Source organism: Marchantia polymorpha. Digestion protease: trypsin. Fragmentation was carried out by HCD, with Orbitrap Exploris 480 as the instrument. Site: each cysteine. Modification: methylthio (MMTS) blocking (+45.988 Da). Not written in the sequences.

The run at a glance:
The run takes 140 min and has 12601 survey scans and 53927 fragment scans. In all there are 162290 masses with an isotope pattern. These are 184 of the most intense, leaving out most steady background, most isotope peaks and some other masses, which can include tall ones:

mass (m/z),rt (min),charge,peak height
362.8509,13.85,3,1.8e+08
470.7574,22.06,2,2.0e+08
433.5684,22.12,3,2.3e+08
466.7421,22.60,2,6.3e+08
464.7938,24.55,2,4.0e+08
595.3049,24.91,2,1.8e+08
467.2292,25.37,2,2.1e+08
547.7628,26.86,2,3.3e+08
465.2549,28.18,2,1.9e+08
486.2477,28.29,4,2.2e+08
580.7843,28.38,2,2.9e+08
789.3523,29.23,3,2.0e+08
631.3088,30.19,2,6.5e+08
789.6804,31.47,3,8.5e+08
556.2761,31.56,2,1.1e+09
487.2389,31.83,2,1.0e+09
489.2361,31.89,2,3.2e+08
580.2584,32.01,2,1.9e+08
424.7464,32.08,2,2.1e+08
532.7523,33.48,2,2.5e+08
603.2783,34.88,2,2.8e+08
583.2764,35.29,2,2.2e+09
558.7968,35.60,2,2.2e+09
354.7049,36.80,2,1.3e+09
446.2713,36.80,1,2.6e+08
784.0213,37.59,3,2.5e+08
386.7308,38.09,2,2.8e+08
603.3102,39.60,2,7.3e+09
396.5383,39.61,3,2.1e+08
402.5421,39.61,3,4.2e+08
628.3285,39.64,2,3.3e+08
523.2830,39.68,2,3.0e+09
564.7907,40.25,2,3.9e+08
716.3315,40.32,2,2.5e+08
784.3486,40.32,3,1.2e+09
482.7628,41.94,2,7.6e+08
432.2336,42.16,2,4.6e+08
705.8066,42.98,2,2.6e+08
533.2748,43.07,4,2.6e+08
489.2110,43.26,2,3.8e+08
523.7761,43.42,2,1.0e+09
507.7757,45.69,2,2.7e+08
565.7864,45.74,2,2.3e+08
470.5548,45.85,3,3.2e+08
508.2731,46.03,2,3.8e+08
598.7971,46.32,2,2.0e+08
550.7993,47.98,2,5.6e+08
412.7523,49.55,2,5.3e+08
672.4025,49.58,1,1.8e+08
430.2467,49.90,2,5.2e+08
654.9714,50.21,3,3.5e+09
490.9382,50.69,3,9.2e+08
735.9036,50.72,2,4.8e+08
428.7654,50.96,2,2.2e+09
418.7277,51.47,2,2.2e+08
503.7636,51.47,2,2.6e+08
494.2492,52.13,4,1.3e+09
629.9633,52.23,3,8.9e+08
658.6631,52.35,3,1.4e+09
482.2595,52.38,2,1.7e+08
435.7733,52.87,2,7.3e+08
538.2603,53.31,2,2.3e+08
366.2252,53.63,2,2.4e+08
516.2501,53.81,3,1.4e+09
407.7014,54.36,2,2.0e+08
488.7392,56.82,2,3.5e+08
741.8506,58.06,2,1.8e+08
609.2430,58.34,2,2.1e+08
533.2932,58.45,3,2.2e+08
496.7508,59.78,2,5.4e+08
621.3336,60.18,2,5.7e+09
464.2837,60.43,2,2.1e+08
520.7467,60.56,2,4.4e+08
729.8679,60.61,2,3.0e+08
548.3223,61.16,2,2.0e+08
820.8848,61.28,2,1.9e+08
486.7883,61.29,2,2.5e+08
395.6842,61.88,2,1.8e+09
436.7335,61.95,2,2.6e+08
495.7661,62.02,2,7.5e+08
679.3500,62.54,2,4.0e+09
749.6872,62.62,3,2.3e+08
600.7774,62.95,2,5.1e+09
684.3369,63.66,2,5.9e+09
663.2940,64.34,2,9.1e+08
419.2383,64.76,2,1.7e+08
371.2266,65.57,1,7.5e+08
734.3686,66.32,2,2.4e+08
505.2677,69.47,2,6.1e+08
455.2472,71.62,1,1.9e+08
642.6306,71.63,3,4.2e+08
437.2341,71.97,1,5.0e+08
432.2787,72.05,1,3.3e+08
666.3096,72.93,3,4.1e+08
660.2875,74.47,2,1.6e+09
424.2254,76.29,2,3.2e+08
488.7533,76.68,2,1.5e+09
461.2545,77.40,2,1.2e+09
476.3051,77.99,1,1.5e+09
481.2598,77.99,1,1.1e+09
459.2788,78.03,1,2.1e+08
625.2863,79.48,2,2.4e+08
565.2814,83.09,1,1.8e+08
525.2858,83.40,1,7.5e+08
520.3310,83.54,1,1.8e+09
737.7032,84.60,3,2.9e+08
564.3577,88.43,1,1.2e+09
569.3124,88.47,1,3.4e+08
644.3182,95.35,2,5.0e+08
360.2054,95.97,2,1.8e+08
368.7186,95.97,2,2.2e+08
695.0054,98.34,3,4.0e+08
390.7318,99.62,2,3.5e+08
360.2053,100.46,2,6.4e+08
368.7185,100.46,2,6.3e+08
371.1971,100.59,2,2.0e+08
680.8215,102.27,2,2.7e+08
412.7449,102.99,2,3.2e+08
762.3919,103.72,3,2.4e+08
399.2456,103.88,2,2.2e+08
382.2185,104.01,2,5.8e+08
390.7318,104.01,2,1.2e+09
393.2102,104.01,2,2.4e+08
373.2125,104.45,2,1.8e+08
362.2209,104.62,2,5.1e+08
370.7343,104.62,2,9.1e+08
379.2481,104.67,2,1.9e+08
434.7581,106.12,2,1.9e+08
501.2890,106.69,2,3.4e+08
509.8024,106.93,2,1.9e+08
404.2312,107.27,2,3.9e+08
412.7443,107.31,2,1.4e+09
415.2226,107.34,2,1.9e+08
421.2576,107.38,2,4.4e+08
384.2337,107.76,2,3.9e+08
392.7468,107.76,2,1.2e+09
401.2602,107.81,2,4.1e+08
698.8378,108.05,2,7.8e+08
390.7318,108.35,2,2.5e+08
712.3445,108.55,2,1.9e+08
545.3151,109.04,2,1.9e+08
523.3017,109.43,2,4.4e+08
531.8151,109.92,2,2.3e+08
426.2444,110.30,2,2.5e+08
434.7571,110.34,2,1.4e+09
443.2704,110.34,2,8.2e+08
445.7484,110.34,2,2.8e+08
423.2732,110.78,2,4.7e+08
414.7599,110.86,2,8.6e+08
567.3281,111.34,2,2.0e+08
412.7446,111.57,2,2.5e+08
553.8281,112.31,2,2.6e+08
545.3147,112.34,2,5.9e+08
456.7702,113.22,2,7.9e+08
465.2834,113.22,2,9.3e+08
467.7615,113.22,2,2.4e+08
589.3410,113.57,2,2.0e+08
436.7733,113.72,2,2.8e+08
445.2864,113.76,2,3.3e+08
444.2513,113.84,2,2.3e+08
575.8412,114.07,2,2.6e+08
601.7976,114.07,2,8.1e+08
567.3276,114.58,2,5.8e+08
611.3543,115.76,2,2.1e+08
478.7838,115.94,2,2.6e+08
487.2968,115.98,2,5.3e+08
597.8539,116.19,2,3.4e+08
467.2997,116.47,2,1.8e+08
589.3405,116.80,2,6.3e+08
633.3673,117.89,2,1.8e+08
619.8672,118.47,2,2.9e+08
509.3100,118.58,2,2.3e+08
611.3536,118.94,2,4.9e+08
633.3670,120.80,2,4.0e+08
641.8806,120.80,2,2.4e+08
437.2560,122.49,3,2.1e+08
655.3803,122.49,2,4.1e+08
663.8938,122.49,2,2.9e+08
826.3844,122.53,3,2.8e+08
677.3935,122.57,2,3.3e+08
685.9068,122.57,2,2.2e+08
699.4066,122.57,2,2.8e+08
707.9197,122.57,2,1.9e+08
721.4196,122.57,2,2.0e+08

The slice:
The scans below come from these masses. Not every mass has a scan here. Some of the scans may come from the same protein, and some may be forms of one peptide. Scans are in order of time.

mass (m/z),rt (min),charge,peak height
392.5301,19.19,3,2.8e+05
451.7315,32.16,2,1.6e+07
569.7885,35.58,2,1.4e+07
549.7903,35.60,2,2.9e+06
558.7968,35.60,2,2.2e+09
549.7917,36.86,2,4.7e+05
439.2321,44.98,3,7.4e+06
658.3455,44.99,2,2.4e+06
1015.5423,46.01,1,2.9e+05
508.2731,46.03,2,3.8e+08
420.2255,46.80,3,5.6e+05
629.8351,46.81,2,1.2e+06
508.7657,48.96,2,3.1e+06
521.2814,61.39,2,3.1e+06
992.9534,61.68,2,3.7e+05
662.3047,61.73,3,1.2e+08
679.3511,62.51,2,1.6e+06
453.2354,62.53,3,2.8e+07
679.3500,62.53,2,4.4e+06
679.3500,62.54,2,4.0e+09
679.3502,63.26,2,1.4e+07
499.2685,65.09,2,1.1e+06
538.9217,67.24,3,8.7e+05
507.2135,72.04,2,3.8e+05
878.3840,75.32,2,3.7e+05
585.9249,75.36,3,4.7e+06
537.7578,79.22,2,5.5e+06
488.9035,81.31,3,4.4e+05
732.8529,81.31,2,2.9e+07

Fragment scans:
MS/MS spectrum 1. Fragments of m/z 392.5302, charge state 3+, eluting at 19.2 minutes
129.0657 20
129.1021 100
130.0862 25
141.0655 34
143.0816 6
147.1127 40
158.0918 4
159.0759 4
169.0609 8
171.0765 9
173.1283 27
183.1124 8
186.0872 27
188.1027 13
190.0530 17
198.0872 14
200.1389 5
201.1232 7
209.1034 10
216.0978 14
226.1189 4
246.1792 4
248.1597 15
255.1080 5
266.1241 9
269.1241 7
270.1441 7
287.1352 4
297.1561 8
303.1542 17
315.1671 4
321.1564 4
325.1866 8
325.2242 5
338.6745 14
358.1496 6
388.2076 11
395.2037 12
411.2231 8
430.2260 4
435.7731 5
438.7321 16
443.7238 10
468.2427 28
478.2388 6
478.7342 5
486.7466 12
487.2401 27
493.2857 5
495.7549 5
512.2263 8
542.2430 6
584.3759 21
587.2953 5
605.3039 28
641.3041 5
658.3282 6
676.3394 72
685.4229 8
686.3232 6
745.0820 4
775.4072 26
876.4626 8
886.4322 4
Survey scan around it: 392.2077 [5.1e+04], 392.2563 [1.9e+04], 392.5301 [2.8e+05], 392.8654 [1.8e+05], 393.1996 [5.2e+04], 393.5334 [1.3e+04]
Assignment: GGANTVAHGYTK
Confidence: high, 99%
Ion assignments:
129.10	y1-18
676.34	y6
147.11	y1
605.30	y5
468.24	y4
186.09	b3
173.13	TV-28 internal
487.24	y9-17(2+)
775.41	y7
130.09	y1-17
129.07	GA internal
303.15	y5(2+)
438.73	y8(2+)
248.16	y2
338.67	y6(2+)
198.09	NT-18 internal
216.10	NT internal
188.10	NT-28 internal
486.75	y9-18(2+)
388.21	y7(2+)
209.10	AH internal
266.12	AHG internal
411.22	y3
297.16	NTV-18 internal
183.11	TV-18 internal
876.46	y8
269.12	ANT-18 internal
201.12	TV internal
658.33	y6-18
358.15	HGY internal
495.75	y9(2+)
587.30	y5-18
287.14	ANT internal
315.17	NTV internal
158.09	a3

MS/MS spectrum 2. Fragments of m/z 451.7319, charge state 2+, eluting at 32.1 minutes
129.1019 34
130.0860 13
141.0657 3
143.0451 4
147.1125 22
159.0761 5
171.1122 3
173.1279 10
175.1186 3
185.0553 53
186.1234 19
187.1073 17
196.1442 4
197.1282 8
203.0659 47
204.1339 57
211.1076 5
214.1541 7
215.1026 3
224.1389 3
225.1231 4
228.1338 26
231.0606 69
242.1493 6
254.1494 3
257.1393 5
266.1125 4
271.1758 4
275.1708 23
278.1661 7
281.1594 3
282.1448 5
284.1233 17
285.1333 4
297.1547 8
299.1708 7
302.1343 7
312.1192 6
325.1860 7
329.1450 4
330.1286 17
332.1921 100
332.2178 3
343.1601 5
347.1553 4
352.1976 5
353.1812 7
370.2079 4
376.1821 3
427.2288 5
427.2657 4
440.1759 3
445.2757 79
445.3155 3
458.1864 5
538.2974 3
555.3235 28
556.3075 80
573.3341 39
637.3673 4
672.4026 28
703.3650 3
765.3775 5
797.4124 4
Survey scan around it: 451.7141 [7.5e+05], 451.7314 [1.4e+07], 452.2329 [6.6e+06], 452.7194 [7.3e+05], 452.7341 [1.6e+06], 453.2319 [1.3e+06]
Assignment: DDVQIGAGK
Confidence: high, 99%
Ion assignments:
332.19	y4
556.31	y6-17
445.28	y5
231.06	b2
204.13	y2
203.07	a2
573.33	y6
129.10	y1-18
672.40	y7
228.13	VQ internal
275.17	y3
147.11	y1
186.12	y2-18
330.13	b3
187.11	y2-17
130.09	y1-17
214.15	QI-28 internal
302.13	a3
299.17	QIG internal
242.15	QI internal
312.12	b3-18
458.19	b4
343.16	DVQ internal
370.21	QIGA internal
215.10	DV internal
171.11	IG internal
440.18	b4-18

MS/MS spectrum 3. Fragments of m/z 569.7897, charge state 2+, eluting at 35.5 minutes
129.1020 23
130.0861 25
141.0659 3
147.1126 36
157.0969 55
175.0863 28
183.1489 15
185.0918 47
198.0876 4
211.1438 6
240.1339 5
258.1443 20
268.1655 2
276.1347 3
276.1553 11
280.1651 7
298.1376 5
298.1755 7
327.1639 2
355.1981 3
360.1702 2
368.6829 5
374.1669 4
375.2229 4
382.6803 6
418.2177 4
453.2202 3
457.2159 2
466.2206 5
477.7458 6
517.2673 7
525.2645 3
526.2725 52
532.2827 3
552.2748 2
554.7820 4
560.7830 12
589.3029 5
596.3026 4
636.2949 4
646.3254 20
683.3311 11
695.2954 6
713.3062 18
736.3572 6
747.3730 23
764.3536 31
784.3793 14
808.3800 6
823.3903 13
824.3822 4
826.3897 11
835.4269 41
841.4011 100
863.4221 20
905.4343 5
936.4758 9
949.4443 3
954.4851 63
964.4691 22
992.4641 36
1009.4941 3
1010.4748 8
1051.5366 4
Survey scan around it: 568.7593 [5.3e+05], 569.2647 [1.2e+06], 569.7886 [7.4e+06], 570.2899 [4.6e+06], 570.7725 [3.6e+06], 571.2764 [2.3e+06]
Assignment: unknown

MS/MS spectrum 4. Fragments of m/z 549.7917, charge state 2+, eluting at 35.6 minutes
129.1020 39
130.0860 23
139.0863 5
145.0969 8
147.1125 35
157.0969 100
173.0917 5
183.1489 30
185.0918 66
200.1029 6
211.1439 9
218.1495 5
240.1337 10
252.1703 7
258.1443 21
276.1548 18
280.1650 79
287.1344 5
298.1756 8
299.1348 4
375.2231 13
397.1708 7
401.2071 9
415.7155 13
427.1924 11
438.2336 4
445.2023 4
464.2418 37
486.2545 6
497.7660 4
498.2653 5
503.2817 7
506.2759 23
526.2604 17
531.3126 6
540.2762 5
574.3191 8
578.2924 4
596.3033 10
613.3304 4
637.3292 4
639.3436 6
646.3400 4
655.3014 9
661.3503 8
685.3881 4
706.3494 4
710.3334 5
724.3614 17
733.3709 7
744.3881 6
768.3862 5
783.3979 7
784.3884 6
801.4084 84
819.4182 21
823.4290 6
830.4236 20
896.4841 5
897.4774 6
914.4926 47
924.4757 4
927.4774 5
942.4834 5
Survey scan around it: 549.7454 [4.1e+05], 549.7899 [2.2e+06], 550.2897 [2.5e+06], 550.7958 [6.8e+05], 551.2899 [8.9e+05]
Assignment: SPLGT(-h2o)SAQVEK
Confidence: fairly high, 85%
Not ruled out: something else [very low, 15%]
Ion assignments:
157.10	a2
801.41	y8
280.17	b3-18
185.09	b2
914.49	y9
129.10	y1-18
147.11	y1
183.15	PL-28 internal
130.09	y1-17
506.28	y10(2+)
258.14	y2-18
276.15	y2
724.36	b8
375.22	y3
596.30	b7
211.14	PL internal
401.21	y8(2+)
661.35	y6
298.18	b3
574.32	y5
783.40	y8-18
503.28	y4
744.39	y7
823.43	b9
486.25	y4-17
784.39	y8-17
200.10	AQ internal
896.48	y9-18
287.13	SAQ internal
578.29	b7-18
299.13	GT(-h2o)SA internal
438.23	b5
497.77	y10-17(2+)
706.35	b8-18

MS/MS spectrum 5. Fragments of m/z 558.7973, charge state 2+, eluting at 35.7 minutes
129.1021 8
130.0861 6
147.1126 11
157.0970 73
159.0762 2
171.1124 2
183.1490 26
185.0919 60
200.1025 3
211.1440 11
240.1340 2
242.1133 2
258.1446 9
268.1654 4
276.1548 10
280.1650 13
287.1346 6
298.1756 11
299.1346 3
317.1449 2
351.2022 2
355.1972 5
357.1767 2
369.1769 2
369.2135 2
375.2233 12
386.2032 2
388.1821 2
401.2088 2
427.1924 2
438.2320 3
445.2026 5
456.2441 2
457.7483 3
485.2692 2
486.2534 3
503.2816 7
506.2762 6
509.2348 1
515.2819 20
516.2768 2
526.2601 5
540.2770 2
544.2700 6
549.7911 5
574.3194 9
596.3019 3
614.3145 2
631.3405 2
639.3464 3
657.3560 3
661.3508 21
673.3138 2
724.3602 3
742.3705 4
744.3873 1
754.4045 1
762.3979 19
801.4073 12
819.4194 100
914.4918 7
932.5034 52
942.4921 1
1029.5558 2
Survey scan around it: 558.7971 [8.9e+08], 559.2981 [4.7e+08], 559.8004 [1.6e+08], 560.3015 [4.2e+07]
Against scan 4, the neutral mass is about 18.01 Da heavier. Recurring here: that scan's b2, b3, y1, y2, y3, y4, y5 and y6. Moved by the same mass: scan 4's b5 to 456.24, b7 to 614.31, b8 to 742.37, y7 to 762.40, y8 to 819.42.
Assignment: SPLGTSAQVEK
Confidence: high, 99%
Ion assignments:
819.42	y8
157.10	a2
185.09	b2
932.50	y9
183.15	PL-28 internal
661.35	y6
515.28	y10(2+)
762.40	y7
280.17	b3-18
375.22	y3
801.41	y8-18
298.18	b3
147.11	y1
211.14	PL internal
276.15	y2
258.14	y2-18
574.32	y5
129.10	y1-18
914.49	y9-18
503.28	y4
506.28	y10-18(2+)
287.13	SAQ internal
130.09	y1-17
355.20	b4
549.79	prec-18(2+)
742.37	b8
268.17	PLG internal
438.23	b5-18
724.36	b8-18
457.75	y9-18(2+)
486.25	y4-17
596.30	b7-18
200.10	AQ internal
386.20	SAQV internal
485.27	y4-18
388.18	TSAQ internal
1029.56	y10
317.14	GTSA internal
456.24	b5
401.21	y8-18(2+)
357.18	QVE internal
159.08	GT internal
171.11	LG internal
614.31	b7
369.21	PLGT internal
744.39	y7-18

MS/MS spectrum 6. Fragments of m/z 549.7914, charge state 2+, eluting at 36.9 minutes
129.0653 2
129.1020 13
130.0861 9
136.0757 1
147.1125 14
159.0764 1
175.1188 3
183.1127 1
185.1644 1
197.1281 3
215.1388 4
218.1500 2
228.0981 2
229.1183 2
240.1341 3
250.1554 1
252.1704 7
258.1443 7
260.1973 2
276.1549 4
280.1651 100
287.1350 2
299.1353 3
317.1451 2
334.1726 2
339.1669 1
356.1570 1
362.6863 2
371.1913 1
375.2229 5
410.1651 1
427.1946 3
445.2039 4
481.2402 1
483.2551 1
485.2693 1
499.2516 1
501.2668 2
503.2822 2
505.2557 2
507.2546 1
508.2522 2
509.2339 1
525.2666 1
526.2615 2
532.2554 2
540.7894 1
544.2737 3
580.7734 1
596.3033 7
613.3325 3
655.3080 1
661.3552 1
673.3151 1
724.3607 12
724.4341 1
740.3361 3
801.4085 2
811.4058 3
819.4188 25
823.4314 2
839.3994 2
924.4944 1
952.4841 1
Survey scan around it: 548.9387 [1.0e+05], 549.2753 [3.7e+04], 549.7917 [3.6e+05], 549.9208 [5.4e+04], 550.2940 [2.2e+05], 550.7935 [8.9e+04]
Same precursor as scan 4. A modification may sit on another residue here, which would move the fragments between the two sites. Recurring here: that scan's b7, b8, b9, y1, y2, y3, y4 and y6.
Assignment: S(-h2o)PLGTSAQVEK
Confidence: fairly high, 85%
Not ruled out: something else [very low, 15%]
Ion assignments:
280.17	b3
819.42	y8
147.11	y1
129.10	y1-18
724.36	b8
130.09	y1-17
596.30	b7
252.17	a3
258.14	y2-18
375.22	y3
276.15	y2
823.43	b9
317.15	GTSA internal
801.41	y8-18
287.14	SAQ internal
503.28	y4
229.12	VE internal
540.79	prec-18(2+)
661.36	y6
159.08	GT internal
525.27	b6
485.27	y4-18
507.25	b6-18

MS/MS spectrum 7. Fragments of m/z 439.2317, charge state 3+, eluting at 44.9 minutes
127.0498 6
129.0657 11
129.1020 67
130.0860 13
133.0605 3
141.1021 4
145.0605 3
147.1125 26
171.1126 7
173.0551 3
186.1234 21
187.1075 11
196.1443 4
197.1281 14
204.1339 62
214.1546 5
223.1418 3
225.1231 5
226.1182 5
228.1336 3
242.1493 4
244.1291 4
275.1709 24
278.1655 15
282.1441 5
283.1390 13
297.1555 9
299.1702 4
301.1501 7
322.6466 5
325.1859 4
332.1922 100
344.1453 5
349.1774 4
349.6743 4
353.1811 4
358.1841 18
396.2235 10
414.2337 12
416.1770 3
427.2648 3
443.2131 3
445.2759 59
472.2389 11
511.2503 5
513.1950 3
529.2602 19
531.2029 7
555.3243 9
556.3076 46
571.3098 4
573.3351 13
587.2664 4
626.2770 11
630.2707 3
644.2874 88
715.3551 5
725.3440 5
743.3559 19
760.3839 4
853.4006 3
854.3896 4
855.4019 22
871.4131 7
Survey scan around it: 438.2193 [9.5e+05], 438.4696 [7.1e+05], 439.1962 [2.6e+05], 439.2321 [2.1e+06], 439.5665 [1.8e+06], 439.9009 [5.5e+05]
Relative to scan 2, the neutral mass is about 413.22 Da heavier. Recurring here: that scan's y1, y2, y3, y4, y5 and y6. Moved by the same mass: scan 2's b2 to 644.29 (b6 here), b3 to 743.36 (b7 here), b4 to 871.41 (b8 here).
Assignment: GDKLDDVQIGAGK
Confidence: high, 99%
Ion assignments:
332.19	y4
644.29	b6
129.10	y1-18
204.13	y2
445.28	y5
556.31	y6-17
147.11	y1
275.17	y3
186.12	y2-18
743.36	b7
529.26	b5
573.34	y6
283.14	b3-18
130.09	y1-17
414.23	b4
129.07	GA internal
626.28	b6-18
187.11	y2-17
472.24	DKLD internal
396.22	b4-18
871.41	b8
171.11	IG internal
301.15	b3
344.15	LDD internal
214.15	QI-28 internal
511.25	b5-18
725.34	b7-18
322.65	b6(2+)
299.17	QIG internal
244.13	DK internal
854.39	b8-17
242.15	QI internal
228.13	VQ internal
145.06	a2
853.40	b8-18
173.06	b2
223.14	y5(2+)
443.21	LDDV internal

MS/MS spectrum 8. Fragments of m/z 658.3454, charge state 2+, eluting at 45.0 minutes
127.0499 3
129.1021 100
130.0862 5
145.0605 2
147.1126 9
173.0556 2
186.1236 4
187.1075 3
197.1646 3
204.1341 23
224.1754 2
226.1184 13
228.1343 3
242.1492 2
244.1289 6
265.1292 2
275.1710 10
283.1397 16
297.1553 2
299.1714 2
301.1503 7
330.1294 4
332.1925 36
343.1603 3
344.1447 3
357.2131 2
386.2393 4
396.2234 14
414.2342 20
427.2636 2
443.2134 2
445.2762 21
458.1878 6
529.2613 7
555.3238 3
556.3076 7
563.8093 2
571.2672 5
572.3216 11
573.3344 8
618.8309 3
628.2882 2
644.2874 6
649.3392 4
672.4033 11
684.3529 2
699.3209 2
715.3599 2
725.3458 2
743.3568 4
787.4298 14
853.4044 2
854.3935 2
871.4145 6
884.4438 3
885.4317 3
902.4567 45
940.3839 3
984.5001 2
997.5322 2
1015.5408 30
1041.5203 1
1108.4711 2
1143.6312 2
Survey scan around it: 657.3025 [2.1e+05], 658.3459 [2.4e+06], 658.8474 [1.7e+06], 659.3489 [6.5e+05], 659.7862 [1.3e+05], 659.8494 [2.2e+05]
The same neutral mass as scan 7, at another charge and at about the same time. Recurring here: that scan's b7, b8, y1, y2, y3, y4, y5 and y6.
Assignment: GDKLDDVQIGAGK
Confidence: high, 99%
Ion assignments:
129.10	y1-18
902.46	y9
332.19	y4
1015.54	y10
204.13	y2
445.28	y5
414.23	b4
283.14	b3-18
787.43	y8
396.22	b4-18
672.40	y7
572.32	y11(2+)
275.17	y3
147.11	y1
573.33	y6
529.26	b5
556.31	y6-17
301.15	b3
458.19	DDVQ internal
871.41	b8
244.13	DK internal
644.29	b6
130.09	y1-17
186.12	y2-18
743.36	b7
386.24	a4
330.13	DDV internal
649.34	prec-18(2+)
343.16	DVQ internal
228.13	VQ internal
344.14	LDD internal
187.11	y2-17
884.44	y9-18
885.43	y9-17
357.21	DKL internal
443.21	LDDV internal
563.81	y11-17(2+)
242.15	QI internal
853.40	b8-18
984.50	b9
725.35	b7-18
715.36	a7
173.06	b2
997.53	y10-18
299.17	QIG internal
145.06	a2
1143.63	y11
854.39	b8-17
1041.52	b10

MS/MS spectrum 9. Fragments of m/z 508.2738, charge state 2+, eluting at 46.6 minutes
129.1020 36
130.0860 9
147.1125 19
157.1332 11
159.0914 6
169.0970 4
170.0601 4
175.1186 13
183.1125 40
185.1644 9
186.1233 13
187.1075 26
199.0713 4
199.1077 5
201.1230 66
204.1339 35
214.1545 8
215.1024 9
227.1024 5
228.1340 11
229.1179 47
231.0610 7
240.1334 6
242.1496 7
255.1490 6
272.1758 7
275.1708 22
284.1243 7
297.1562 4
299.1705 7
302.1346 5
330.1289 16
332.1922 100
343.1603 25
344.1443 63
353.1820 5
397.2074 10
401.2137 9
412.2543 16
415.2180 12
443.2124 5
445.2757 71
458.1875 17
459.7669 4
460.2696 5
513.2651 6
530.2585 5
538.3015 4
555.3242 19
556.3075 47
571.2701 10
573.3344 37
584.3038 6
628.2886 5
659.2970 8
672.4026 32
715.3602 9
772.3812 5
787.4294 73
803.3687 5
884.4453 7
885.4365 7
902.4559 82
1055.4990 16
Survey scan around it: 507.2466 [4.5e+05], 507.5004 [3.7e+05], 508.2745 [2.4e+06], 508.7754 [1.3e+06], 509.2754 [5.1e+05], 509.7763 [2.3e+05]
Relative to scan 2, the neutral mass is about 113.08 Da heavier. The peaks in common include that scan's y1, y2, y3, y4, y5, y6 and y7. Moved by the same mass: that scan's b2 to 344.14 (b3 here), b3 to 443.21 (b4 here), b4 to 571.27 (b5 here).
Assignment: LDDVQIGAGK
Confidence: high, 99%
Ion assignments:
332.19	y4
902.46	y9
787.43	y8
445.28	y5
201.12	a2
344.14	b3
556.31	y6-17
229.12	b2
573.33	y6
129.10	y1-18
204.13	y2
672.40	y7
187.11	y2-17
343.16	DVQ internal
275.17	y3
147.11	y1
458.19	DDVQ internal
330.13	DDV internal
186.12	y2-18
415.22	a4
228.13	VQ internal
571.27	b5
130.09	y1-17
215.10	DV internal
214.15	QI-28 internal
231.06	DD internal
884.45	y9-18
242.15	QI internal
299.17	QIG internal
885.44	y9-17
443.21	b4

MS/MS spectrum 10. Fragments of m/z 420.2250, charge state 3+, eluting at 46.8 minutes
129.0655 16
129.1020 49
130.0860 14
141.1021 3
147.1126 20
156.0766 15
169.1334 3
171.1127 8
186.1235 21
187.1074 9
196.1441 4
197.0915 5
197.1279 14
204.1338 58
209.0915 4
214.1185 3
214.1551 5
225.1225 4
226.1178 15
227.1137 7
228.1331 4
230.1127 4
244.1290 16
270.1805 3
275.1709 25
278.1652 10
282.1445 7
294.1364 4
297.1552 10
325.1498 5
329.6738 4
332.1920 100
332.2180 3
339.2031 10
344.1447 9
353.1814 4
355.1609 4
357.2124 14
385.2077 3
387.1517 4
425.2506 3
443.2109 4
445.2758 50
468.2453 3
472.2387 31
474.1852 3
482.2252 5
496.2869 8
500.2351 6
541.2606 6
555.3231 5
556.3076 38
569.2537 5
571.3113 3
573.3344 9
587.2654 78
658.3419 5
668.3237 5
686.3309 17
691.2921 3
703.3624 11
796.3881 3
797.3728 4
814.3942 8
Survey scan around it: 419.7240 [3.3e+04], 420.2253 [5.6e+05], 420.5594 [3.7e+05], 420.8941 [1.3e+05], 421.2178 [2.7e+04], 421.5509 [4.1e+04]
Against scan 7, this peptide measures about 57.02 Da lighter. The peaks in common include that scan's y1, y2, y3, y4, y5 and y6. Shifted by that mass, divided by the ion's charge: scan 7's b3 to 244.13 (b2 here), b4 to 357.21 (b3 here), b5 to 472.24 (b4 here), b6 to 587.27 (b5 here), b6(2+) to 294.14 (b5(2+) here).
Assignment: DKLDDVQIGAGK
Confidence: high, 99%
Ion assignments:
332.19	y4
587.27	b5
204.13	y2
445.28	y5
129.10	y1-18
556.31	y6-17
472.24	b4
275.17	y3
186.12	y2-18
147.11	y1
686.33	b6
129.07	GA internal
244.13	b2
226.12	b2-18
357.21	b3
130.09	y1-17
339.20	b3-18
187.11	y2-17
573.33	y6
344.14	LDD internal
171.11	IG internal
814.39	b7
658.34	a6
569.25	b5-18
668.32	b6-18
228.13	VQ internal
443.21	LDDV internal
797.37	b7-17
294.14	b5(2+)
796.39	b7-18

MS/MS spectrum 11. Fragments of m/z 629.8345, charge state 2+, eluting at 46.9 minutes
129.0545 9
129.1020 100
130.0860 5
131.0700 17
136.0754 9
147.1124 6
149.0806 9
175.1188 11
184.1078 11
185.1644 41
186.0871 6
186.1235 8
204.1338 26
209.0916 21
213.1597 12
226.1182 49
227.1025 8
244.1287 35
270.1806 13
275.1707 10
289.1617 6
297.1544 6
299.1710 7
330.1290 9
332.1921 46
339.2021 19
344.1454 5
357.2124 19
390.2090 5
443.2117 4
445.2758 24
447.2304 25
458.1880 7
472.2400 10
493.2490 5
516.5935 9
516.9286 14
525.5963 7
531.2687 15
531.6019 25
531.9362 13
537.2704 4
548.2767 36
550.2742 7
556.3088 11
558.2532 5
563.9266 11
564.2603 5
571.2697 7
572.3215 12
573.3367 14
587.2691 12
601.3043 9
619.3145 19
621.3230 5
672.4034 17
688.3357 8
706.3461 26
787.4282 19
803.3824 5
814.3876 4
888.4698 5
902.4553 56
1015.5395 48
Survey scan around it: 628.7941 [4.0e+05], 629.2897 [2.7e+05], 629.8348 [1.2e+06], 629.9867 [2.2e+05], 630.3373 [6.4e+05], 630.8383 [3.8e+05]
Same neutral mass as scan 10, in a different charge state and at about the same time. The peaks in common include that scan's b5, b7, y1, y2, y3, y4, y5 and y6.
Assignment: DKLDDVQIGAGK
Confidence: high, 99%
Ion assignments:
129.10	y1-18
902.46	y9
226.12	b2-18
1015.54	y10
332.19	y4
244.13	b2
204.13	y2
445.28	y5
787.43	y8
357.21	b3
339.20	b3-18
672.40	y7
573.34	y6
587.27	b5
572.32	y11(2+)
556.31	y6-17
275.17	y3
472.24	b4
330.13	DDV internal
186.12	y2-18
227.10	b2-17
299.17	QIG internal
458.19	DDVQ internal
147.11	y1
186.09	GAG internal
344.15	LDD internal
621.32	prec-17(2+)
130.09	y1-17
814.39	b7
443.21	LDDV internal

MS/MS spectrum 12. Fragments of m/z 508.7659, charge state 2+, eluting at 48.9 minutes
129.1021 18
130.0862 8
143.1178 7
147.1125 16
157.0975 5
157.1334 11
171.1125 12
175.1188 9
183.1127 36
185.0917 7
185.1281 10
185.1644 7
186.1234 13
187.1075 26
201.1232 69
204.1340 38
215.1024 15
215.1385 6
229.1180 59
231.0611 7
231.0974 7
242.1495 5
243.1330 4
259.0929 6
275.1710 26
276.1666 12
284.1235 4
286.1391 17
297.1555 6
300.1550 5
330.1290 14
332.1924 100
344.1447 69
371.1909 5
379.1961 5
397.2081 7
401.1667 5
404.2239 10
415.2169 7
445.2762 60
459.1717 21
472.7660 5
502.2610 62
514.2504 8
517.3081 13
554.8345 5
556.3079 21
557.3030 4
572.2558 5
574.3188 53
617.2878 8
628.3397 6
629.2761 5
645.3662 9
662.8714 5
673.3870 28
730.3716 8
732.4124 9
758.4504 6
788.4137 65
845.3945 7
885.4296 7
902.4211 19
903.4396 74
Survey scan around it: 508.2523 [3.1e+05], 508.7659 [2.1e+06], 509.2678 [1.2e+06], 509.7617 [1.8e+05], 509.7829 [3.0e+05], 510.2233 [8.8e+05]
Compared with scan 9, this peptide measures about 0.98 Da heavier. The peaks in common include scan 9's b2, b3, y1, y2, y3, y4 and y5. Moved by the same mass: scan 9's b5 to 572.26, y6 to 574.32, y7 to 673.39, y8 to 788.41, y9 to 903.44.
Assignment: LDDVQ(deam)IGAGK
Confidence: high, 99%
Ion assignments:
332.19	y4
903.44	y9
344.14	b3
201.12	a2
788.41	y8
445.28	y5
229.12	b2
574.32	y6
204.13	y2
673.39	y7
275.17	y3
187.11	y2-17
459.17	DDVQ(deam) internal
129.10	y1-18
147.11	y1
215.10	DV internal
330.13	DDV internal
186.12	y2-18
171.11	IG internal
130.09	y1-17
885.43	y9-18
143.12	IG-28 internal
231.06	DD internal
215.14	Q(deam)I-28 internal
242.15	IGA internal
572.26	b5
300.16	Q(deam)IG internal
371.19	Q(deam)IGA internal
243.13	Q(deam)I internal

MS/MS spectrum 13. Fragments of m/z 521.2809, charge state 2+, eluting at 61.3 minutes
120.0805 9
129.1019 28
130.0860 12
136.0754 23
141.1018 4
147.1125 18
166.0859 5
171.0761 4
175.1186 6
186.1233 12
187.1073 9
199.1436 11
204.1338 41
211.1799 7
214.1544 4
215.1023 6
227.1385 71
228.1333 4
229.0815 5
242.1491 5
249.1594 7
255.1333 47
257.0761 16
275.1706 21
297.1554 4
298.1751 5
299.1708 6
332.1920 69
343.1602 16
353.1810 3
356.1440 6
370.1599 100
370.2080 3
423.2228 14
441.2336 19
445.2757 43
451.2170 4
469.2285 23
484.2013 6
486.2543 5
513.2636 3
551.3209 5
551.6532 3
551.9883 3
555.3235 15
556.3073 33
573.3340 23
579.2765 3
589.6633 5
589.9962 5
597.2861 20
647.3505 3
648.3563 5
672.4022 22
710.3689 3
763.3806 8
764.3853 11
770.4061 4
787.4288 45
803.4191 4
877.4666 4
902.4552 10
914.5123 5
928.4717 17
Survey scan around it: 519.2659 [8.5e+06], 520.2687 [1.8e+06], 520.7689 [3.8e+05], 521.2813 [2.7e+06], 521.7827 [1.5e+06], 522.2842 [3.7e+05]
Against scan 9, the neutral mass is about 26.01 Da heavier. Shared peaks include that scan's y2, y3, y4, y5, y6, y7, y8 and y9. Shifted by that mass: that scan's b2 to 255.13, b3 to 370.16, b4 to 469.23, b5 to 597.29.
Assignment: (+26)-LDDVQIGAGK
Confidence: fairly high, 85%
Not ruled out: something else [very low, 15%]
Ion assignments:
370.16	b3
227.14	a2
332.19	y4
255.13	b2
787.43	y8
445.28	y5
204.13	y2
556.31	y6-17
129.10	y1-18
573.33	y6
469.23	b4
672.40	y7
275.17	y3
597.29	b5
441.23	a4
147.11	y1
343.16	DVQ internal
186.12	y2-18
130.09	y1-17
902.46	y9
187.11	y2-17
215.10	DV internal
299.17	QIG internal
242.15	QI internal
228.13	VQ internal
770.41	y8-17
214.15	QI-28 internal
451.22	b4-18
370.21	QIGA internal
579.28	b5-18
710.37	b6

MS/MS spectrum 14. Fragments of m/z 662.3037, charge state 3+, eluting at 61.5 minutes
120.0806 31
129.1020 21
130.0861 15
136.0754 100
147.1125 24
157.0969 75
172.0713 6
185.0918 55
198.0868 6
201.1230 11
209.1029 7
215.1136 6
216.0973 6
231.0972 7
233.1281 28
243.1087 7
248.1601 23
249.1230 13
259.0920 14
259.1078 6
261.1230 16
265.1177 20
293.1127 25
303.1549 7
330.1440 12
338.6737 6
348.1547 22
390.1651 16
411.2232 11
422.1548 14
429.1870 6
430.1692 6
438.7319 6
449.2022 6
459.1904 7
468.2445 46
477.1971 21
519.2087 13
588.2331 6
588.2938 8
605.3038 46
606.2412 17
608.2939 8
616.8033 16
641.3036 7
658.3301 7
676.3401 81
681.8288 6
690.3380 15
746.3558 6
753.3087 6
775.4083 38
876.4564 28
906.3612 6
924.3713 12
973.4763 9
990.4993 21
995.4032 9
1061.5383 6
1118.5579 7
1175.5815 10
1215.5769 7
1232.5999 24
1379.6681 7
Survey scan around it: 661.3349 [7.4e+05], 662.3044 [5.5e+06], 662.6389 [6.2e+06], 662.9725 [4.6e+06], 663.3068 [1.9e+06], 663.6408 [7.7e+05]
Compared with scan 1, this peptide measures about 809.32 Da heavier. Shared peaks include scan 1's y4, y5, y5(2+), y6, y6(2+), y7, y8 and y8(2+). Shifted by that mass: scan 1's b3 to 995.40 (b10 here).
Assignment: SPYEEFGGGANTVAHGYTK
Confidence: high, 99%
Ion assignments:
136.08	immonium Y
676.34	y6
157.10	a2
185.09	b2
468.24	y4
605.30	y5
775.41	y7
120.08	immonium F
233.13	PY-28 internal
876.46	y8
293.11	YE internal
147.11	y1
1232.60	y13
248.16	y2
348.15	b3
129.10	y1-18
477.20	b4
990.50	y9
265.12	YT internal
606.24	b5
616.80	y13(2+)
390.17	PYE internal
261.12	PY internal
690.34	y14(2+)
130.09	y1-17
422.15	YEE internal
259.09	EE internal
519.21	PYEE internal
330.14	b3-18
924.37	b9
201.12	TV internal
411.22	y3
1175.58	y12
995.40	b10
973.48	y9-17
588.29	y12(2+)
608.29	y13-17(2+)
1215.58	y13-17
209.10	AH internal
1118.56	y11
243.11	GAN internal
459.19	b4-18
1379.67	y14
658.33	y6-18
231.10	EE-28 internal
303.15	y5(2+)
429.19	AHGY internal
438.73	y8(2+)
753.31	b6
198.09	NT-18 internal
216.10	NT internal
906.36	b9-18
172.07	GGG internal
338.67	y6(2+)
1061.54	y10
449.20	a4
588.23	b5-18
681.83	y14-17(2+)

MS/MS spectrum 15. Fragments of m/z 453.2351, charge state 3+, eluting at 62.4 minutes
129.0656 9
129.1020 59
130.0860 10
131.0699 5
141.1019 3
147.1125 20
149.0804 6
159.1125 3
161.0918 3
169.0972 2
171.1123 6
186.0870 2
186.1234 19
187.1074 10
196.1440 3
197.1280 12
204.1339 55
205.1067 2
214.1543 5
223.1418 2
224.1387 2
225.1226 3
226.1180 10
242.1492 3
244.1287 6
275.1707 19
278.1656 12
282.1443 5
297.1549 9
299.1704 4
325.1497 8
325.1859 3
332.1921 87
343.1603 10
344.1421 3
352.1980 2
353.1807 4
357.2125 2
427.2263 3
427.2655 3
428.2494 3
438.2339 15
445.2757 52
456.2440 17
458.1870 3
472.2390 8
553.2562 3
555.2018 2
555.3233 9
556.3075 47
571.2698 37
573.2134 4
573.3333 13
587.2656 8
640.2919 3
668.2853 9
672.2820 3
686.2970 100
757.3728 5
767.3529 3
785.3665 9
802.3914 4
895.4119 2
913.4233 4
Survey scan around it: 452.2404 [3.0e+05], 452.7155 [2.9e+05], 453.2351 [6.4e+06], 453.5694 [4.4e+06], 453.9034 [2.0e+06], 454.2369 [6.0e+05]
Relative to scan 8, the neutral mass is about 42.01 Da heavier. The peaks in common include scan 8's y1, y2, y3, y4, y5 and y6. Shifted by that mass: that scan's b3 to 343.16, b4 to 456.24, b5 to 571.27, b6 to 686.30, b7 to 785.37.
Assignment: (ac)-GDKLDDVQIGAGK
Confidence: high, 99%
Ion assignments:
686.30	b6
332.19	y4
129.10	y1-18
204.13	y2
445.28	y5
556.31	y6-17
571.27	b5
147.11	y1
275.17	y3
186.12	y2-18
456.24	b4
438.23	b4-18
573.33	y6
130.09	y1-17
187.11	y2-17
343.16	b3
785.37	b7
129.07	GA internal
668.29	b6-18
472.24	DKLD internal
325.15	b3-18
171.11	IG internal
244.13	DK internal
757.37	a7
214.15	QI-28 internal
913.42	b8
299.17	QIG internal
767.35	b7-18
242.15	QI internal
428.25	y5-17
553.26	b5-18
344.14	LDD internal
458.19	DDVQ internal
223.14	y5(2+)
357.21	DKL internal
895.41	b8-18
186.09	GAG internal

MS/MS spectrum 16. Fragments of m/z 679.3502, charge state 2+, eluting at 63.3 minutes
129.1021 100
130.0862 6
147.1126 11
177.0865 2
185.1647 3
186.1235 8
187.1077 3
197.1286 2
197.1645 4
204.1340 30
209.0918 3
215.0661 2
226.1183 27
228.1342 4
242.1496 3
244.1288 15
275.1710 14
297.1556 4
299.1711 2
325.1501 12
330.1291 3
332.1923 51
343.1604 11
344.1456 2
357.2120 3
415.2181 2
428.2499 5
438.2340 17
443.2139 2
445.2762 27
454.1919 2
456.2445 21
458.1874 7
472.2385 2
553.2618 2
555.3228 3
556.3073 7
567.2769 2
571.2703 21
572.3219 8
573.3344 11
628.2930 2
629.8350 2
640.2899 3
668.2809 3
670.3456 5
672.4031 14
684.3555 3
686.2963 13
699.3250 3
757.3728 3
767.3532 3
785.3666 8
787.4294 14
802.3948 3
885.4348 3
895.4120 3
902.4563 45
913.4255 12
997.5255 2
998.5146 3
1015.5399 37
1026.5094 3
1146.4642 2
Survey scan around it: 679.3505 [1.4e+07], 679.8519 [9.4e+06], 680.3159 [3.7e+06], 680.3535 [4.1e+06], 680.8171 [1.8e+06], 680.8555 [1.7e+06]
The same neutral mass as scan 15, at another charge. The peaks in common include that scan's b7, b8, y1, y2, y3, y4, y5 and y6.
Assignment: (ac)-GDKLDDVQIGAGK
Confidence: high, 99%
Ion assignments:
129.10	y1-18
332.19	y4
902.46	y9
1015.54	y10
204.13	y2
445.28	y5
456.24	b4
571.27	b5
438.23	b4-18
244.13	DK internal
275.17	y3
787.43	y8
672.40	y7
686.30	b6
325.15	b3-18
913.43	b8
147.11	y1
343.16	b3
573.33	y6
785.37	b7
186.12	y2-18
572.32	y11(2+)
458.19	DDVQ internal
556.31	y6-17
130.09	y1-17
670.35	prec-18(2+)
428.25	y5-17
228.13	VQ internal
330.13	DDV internal
767.35	b7-18
895.41	b8-18
757.37	a7
187.11	y2-17
885.43	y9-17
1026.51	b9
668.28	b6-18
357.21	DKL internal
998.51	y10-17
242.15	QI internal
443.21	y9-17(2+)
997.53	y10-18
215.07	b2
553.26	b5-18
629.84	y12(2+)
344.15	LDD internal
299.17	QIG internal
472.24	DKLD internal

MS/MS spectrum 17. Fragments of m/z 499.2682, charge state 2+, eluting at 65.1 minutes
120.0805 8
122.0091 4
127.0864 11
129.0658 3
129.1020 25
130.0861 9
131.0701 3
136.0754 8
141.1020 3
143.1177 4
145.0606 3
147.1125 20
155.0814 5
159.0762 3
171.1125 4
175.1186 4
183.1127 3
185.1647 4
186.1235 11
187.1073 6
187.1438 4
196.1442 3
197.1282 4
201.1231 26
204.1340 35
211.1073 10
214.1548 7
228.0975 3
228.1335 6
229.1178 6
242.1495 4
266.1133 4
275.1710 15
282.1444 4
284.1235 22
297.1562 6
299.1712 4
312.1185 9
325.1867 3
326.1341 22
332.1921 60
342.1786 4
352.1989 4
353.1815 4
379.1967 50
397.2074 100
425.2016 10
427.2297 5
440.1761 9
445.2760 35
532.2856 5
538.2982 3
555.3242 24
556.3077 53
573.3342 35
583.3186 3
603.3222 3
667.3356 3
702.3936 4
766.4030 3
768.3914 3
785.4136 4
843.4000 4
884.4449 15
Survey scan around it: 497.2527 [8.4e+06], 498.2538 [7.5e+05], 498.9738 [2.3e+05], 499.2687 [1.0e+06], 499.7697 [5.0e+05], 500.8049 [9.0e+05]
Relative to scan 9, the neutral mass is about 18.01 Da lighter. Shared peaks include scan 9's b2, y1, y2, y3, y4, y5 and y6. Moved by the same mass: that scan's b3 to 326.13, b4 to 425.20, y9 to 884.44.
Assignment: LDD(-h2o)VQIGAGK
Confidence: low, 60%
Not ruled out: LD(-h2o)DVQIGAGK [very low, 30%]
Ion assignments (first sequence):
397.21	a4
332.19	y4
556.31	y6-17
204.13	y2
573.33	y6
445.28	y5
201.12	a2
129.10	y1-18
326.13	b3
147.11	y1
884.44	y9
275.17	y3
186.12	y2-18
425.20	b4
211.11	b2-18
440.18	DD(-h2o)VQ internal
312.12	DD(-h2o)V internal
130.09	y1-17
214.15	QI-28 internal
229.12	b2
228.13	VQ internal
187.11	y2-17
143.12	IG-28 internal
299.17	QIG internal
171.11	IG internal
242.15	QI internal
129.07	GA internal

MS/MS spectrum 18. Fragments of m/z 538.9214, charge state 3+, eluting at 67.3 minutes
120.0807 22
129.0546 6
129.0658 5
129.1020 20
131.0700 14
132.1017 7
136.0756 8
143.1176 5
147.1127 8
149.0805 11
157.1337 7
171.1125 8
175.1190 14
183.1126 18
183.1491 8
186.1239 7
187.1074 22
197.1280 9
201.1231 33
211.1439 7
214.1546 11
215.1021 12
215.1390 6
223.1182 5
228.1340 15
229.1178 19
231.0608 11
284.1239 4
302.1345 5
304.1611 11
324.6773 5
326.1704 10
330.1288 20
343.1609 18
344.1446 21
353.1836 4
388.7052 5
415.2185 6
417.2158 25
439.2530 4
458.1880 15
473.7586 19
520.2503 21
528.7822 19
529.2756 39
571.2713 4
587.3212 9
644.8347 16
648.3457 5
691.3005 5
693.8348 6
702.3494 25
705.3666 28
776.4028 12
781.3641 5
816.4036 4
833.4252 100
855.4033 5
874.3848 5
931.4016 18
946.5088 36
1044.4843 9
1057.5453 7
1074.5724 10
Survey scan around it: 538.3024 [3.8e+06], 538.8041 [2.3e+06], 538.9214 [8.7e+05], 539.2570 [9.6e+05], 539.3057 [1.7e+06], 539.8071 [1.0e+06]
Relative to scan 9, this peptide measures about 599.21 Da heavier. Shared peaks include that scan's b2, b3 and b5. Shifted by that mass: scan 9's y3 to 874.38 (y7 here), y4 to 931.40 (y8 here), y5 to 1044.48 (y9 here).
Assignment: LDDVQIGAGKFS(ph)ER
Confidence: fairly high, 95%
Ion assignments:
833.43	y8-98
946.51	y9-98
201.12	a2
705.37	y6-98
417.22	y8-98(2+)
702.35	y13-98(2+)
187.11	DV-28 internal
120.08	immonium F
520.25	y4-98
344.14	b3
330.13	DDV internal
229.12	b2
473.76	y9-98(2+)
931.40	y8
343.16	DVQ internal
644.83	y12-98(2+)
458.19	DDVQ internal
228.13	VQ internal
175.12	y1
215.10	DV internal
776.40	y7-98
304.16	y2
231.06	DD internal
1074.57	y10-98
587.32	y11-98(2+)
1044.48	y9
171.11	IG internal
186.12	GK internal
874.38	y7
648.35	y5-98
143.12	IG-28 internal
388.71	y7-98(2+)
324.68	y5-98(2+)
129.07	GA internal
353.18	y6-98(2+)
571.27	b5

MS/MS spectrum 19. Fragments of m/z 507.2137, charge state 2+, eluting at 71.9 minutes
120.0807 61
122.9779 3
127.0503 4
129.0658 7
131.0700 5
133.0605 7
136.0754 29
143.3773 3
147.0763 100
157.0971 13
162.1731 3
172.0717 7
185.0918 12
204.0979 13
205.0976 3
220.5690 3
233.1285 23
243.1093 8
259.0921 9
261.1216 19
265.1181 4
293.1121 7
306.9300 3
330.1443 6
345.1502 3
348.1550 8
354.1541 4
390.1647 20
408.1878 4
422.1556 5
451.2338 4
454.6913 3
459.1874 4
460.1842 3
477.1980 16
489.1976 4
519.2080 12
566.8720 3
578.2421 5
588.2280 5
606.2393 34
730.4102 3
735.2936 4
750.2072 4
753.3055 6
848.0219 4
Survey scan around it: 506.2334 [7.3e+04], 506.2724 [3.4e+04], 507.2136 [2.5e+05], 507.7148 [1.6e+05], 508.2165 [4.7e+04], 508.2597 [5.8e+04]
Against scan 14, the neutral mass is about 971.48 Da lighter. Recurring here: scan 14's b2, b3, b4, b5 and b6. Moved by the same mass: that scan's y11 to 147.08 (y2 here), y13 to 261.12 (y4 here), y14 to 408.19 (y5 here).
Assignment: SPYEEFGGGA
Confidence: high, 99%
Ion assignments:
147.08	y2
120.08	immonium F
606.24	b5
136.08	immonium Y
390.16	PYE internal
261.12	y4
477.20	b4
204.10	y3
157.10	a2
185.09	b2
519.21	PYEE internal
259.09	EE internal
348.16	b3
243.11	y4-18
293.11	YE internal
172.07	GGG internal
129.07	y2-18
330.14	b3-18
753.31	b6
588.23	b5-18
578.24	a5
422.16	YEE internal
408.19	y5
459.19	b4-18
735.29	b6-18
265.12	YE-28 internal
205.10	FG internal

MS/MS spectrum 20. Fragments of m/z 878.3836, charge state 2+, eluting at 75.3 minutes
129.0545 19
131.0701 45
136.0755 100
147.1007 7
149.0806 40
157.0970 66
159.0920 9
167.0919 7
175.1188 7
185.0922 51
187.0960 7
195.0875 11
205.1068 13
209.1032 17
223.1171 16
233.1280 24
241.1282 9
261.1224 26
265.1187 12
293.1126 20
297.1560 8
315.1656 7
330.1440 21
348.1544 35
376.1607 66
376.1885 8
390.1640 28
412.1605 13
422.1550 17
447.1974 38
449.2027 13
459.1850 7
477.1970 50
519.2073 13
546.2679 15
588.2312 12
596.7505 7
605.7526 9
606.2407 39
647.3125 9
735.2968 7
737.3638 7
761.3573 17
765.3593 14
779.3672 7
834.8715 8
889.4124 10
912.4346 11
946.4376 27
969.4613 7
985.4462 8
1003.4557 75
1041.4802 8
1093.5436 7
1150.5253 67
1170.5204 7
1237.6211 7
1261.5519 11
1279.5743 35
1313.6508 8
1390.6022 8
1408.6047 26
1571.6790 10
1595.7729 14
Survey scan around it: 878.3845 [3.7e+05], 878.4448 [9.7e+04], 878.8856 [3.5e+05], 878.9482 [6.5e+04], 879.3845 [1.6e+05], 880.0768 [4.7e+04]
Relative to scan 14, this peptide measures about 229.14 Da lighter. The peaks in common include scan 14's b2, b3, b4 and b5. Moved by the same mass: that scan's y5 to 376.16 (y3 here), y6 to 447.20 (y4 here), y7 to 546.27 (y5 here), y8 to 647.31 (y6 here), y9 to 761.36 (y7 here).
Assignment: SPYEEFGGGANTVAHGY
Confidence: high, 99%
Ion assignments:
136.08	immonium Y
1003.46	y11
1150.53	y12
157.10	a2
376.16	y3
185.09	b2
477.20	b4
606.24	b5
447.20	y4
1279.57	y13
348.15	b3
390.16	PYE internal
946.44	y10
1408.60	y14
261.12	PY internal
233.13	PY-28 internal
330.14	b3-18
293.11	YE internal
209.10	AH internal
422.16	YEE internal
761.36	y7
546.27	y5
519.21	PYEE internal
449.20	a4
588.23	b5-18
265.12	YE-28 internal
1261.55	y13-18
195.09	HG internal
1571.68	y15
889.41	y9
647.31	y6
297.16	NTV-18 internal
1390.60	y14-18
834.87	y16(2+)
985.45	y11-18
315.17	NTV internal
167.09	HG-28 internal
735.30	b6-18
459.19	b4-18

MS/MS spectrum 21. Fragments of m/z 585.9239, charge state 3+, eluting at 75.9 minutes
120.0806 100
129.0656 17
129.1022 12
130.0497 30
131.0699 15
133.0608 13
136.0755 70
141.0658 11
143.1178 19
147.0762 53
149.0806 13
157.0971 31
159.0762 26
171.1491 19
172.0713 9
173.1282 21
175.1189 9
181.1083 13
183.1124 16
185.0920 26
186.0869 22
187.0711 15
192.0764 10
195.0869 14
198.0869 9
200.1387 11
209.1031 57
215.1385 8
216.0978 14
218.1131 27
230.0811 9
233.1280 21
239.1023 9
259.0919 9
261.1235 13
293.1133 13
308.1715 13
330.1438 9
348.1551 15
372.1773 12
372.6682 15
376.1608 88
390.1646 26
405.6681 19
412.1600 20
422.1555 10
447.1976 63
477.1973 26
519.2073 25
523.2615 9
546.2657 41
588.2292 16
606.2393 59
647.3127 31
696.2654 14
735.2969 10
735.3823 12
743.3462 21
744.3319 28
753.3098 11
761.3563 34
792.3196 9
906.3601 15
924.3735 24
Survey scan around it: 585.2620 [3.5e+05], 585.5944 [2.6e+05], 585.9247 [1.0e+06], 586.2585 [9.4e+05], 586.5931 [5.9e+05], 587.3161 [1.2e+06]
The same neutral mass as scan 20, in a different charge state. Shared peaks include that scan's b3, b4, b5, y3, y4, y5, y6 and y7.
Assignment: SPYEEFGGGANTVAHGY
Confidence: high, 99%
Ion assignments:
120.08	immonium F
376.16	y3
136.08	immonium Y
447.20	y4
606.24	b5
209.10	AH internal
546.27	y5
761.36	y7
157.10	a2
647.31	y6
744.33	y7-17
477.20	b4
390.16	PYE internal
185.09	b2
519.21	PYEE internal
924.37	b9
186.09	AN internal
743.35	y7-18
233.13	PY-28 internal
129.07	GA internal
588.23	b5-18
906.36	b9-18
348.16	b3
372.67	y7-17(2+)
195.09	HG internal
216.10	NT internal
261.12	PY internal
293.11	YE internal
181.11	AH-28 internal
308.17	VAH internal
372.18	y7-18(2+)
753.31	b6
735.30	b6-18
422.16	YEE internal
259.09	EE internal
792.32	b7-18
198.09	NT-18 internal
172.07	GGG internal
330.14	b3-18
239.10	y2

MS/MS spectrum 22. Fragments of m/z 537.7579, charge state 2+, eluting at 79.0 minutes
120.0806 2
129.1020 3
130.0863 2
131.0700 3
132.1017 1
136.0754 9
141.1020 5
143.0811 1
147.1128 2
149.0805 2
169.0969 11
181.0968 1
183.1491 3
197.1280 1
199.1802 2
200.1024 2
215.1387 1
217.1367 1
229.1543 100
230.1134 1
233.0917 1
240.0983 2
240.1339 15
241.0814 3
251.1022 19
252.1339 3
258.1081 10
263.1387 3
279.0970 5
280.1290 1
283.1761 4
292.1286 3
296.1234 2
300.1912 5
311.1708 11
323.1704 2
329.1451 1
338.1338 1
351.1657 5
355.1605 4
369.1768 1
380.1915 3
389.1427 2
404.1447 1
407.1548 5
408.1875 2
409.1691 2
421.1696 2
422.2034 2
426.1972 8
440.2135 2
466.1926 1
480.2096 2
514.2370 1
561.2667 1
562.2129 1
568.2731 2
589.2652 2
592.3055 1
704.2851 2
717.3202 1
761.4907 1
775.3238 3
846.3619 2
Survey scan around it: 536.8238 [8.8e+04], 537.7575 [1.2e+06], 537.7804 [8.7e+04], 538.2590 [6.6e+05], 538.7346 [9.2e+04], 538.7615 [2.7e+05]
Assignment: DYQEPAAAPL
Confidence: high, 99%
Ion assignments:
229.15	y2
251.10	a2
240.13	PAA internal
311.17	PAAA internal
169.10	PA internal
258.11	QE internal
136.08	immonium Y
426.20	QEPA internal
141.10	PA-28 internal
407.15	b3
300.19	y3
279.10	b2
355.16	QEP internal
292.13	YQ internal
775.32	b7
240.10	QE-18 internal
421.17	YQE internal
846.36	b8
389.14	b3-18
704.29	b6
230.11	QE-28 internal
132.10	y1
143.08	AA internal
369.18	EPAA internal

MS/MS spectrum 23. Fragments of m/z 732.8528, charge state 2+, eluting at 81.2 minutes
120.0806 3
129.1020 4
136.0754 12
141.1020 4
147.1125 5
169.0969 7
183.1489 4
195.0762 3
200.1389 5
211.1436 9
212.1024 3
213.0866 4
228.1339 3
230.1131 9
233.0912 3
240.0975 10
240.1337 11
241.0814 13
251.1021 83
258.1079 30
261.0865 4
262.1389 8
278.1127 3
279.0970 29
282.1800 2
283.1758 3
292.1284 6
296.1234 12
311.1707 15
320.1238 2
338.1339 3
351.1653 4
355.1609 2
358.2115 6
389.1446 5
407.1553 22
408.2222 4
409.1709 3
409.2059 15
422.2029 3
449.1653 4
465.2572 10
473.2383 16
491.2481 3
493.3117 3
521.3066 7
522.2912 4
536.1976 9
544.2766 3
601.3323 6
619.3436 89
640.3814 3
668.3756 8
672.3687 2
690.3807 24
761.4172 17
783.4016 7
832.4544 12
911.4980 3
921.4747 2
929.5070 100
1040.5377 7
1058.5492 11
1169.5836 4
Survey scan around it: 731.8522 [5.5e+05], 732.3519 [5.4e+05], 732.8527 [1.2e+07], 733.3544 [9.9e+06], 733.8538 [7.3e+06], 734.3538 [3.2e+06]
Compared with scan 22, the neutral mass is about 390.19 Da heavier. Recurring here: scan 22's b2 and b3. Shifted by that mass: scan 22's y1 to 522.29 (y4 here), y2 to 619.34 (y5 here), y3 to 690.38 (y6 here).
Assignment: DYQEPAAAPLFDK
Confidence: high, 99%
Ion assignments:
929.51	y9
619.34	y5
251.10	a2
258.11	QE internal
279.10	b2
690.38	y6
407.16	b3
761.42	y7
473.24	PLFD internal
409.21	y3
311.17	PAAA internal
136.08	immonium Y
832.45	y8
1058.55	y10
240.13	PAA internal
465.26	y9(2+)
240.10	QE-18 internal
230.11	QE-28 internal
536.20	b4
211.14	PL internal
262.14	y2
169.10	PA internal
521.31	PAAAPL internal
1040.54	y10-18
358.21	PLF internal
601.33	y5-18
292.13	YQ internal
147.11	y1
389.14	b3-18
183.15	PL-28 internal
129.10	y1-18
522.29	y4
141.10	PA-28 internal
408.22	y8-17(2+)
1169.58	y11-17
261.09	b2-18
120.08	immonium F
911.50	y9-18
355.16	QEP internal
282.18	APL internal
672.37	y6-18

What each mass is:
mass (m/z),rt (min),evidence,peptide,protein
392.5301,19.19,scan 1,GGANTVAHGYTK,Uncharacterized protein (A0A176W9S1)
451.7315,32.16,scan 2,DDVQIGAGK,Uncharacterized protein (A0A176W9S1)
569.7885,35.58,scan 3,no label,-
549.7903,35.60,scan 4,SPLGT(-h2o)SAQVEK,Uncharacterized protein (A0A176W9S1)
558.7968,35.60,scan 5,SPLGTSAQVEK,Uncharacterized protein (A0A176W9S1)
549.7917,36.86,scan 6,S(-h2o)PLGTSAQVEK,Uncharacterized protein (A0A176W9S1)
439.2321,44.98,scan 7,GDKLDDVQIGAGK,Uncharacterized protein (A0A176W9S1)
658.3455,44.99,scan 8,GDKLDDVQIGAGK,Uncharacterized protein (A0A176W9S1)
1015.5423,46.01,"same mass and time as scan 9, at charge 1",LDDVQIGAGK,Uncharacterized protein (A0A176W9S1)
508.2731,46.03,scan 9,LDDVQIGAGK,Uncharacterized protein (A0A176W9S1)
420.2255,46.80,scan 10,DKLDDVQIGAGK,Uncharacterized protein (A0A176W9S1)
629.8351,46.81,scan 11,DKLDDVQIGAGK,Uncharacterized protein (A0A176W9S1)
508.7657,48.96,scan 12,LDDVQ(deam)IGAGK,Uncharacterized protein (A0A176W9S1)
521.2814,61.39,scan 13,(+26)-LDDVQIGAGK,Uncharacterized protein (A0A176W9S1)
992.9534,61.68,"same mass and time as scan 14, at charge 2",SPYEEFGGGANTVAHGYTK,Uncharacterized protein (A0A176W9S1)
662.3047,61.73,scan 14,SPYEEFGGGANTVAHGYTK,Uncharacterized protein (A0A176W9S1)
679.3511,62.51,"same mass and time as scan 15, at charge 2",(ac)-GDKLDDVQIGAGK,Uncharacterized protein (A0A176W9S1)
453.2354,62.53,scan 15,(ac)-GDKLDDVQIGAGK,Uncharacterized protein (A0A176W9S1)
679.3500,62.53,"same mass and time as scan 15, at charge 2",(ac)-GDKLDDVQIGAGK,Uncharacterized protein (A0A176W9S1)
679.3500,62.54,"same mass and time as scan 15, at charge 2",(ac)-GDKLDDVQIGAGK,Uncharacterized protein (A0A176W9S1)
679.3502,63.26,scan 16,(ac)-GDKLDDVQIGAGK,Uncharacterized protein (A0A176W9S1)
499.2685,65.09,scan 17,LDD(-h2o)VQIGAGK (site uncertain),Uncharacterized protein (A0A176W9S1)
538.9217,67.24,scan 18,LDDVQIGAGKFS(ph)ER,Uncharacterized protein (A0A176W9S1)
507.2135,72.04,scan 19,SPYEEFGGGA,Uncharacterized protein (A0A176W9S1)
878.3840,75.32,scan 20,SPYEEFGGGANTVAHGY,Uncharacterized protein (A0A176W9S1)
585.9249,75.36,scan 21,SPYEEFGGGANTVAHGY,Uncharacterized protein (A0A176W9S1)
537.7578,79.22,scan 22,DYQEPAAAPL,Uncharacterized protein (A0A176W9S1)
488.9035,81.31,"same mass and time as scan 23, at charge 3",DYQEPAAAPLFDK,Uncharacterized protein (A0A176W9S1)
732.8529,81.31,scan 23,DYQEPAAAPLFDK,Uncharacterized protein (A0A176W9S1)

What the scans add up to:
- Scans 1, 2, 4, 5, 6, 7, 8, 9, 10, 11, 12, 13, 14, 15, 16, 17, 18, 19, 20, 21, 22 and 23: 12 peptides of Uncharacterized protein (AXG93_3102s1480, A0A176W9S1). These scans cover residues 2-42 and 155-173 of its 285 residues.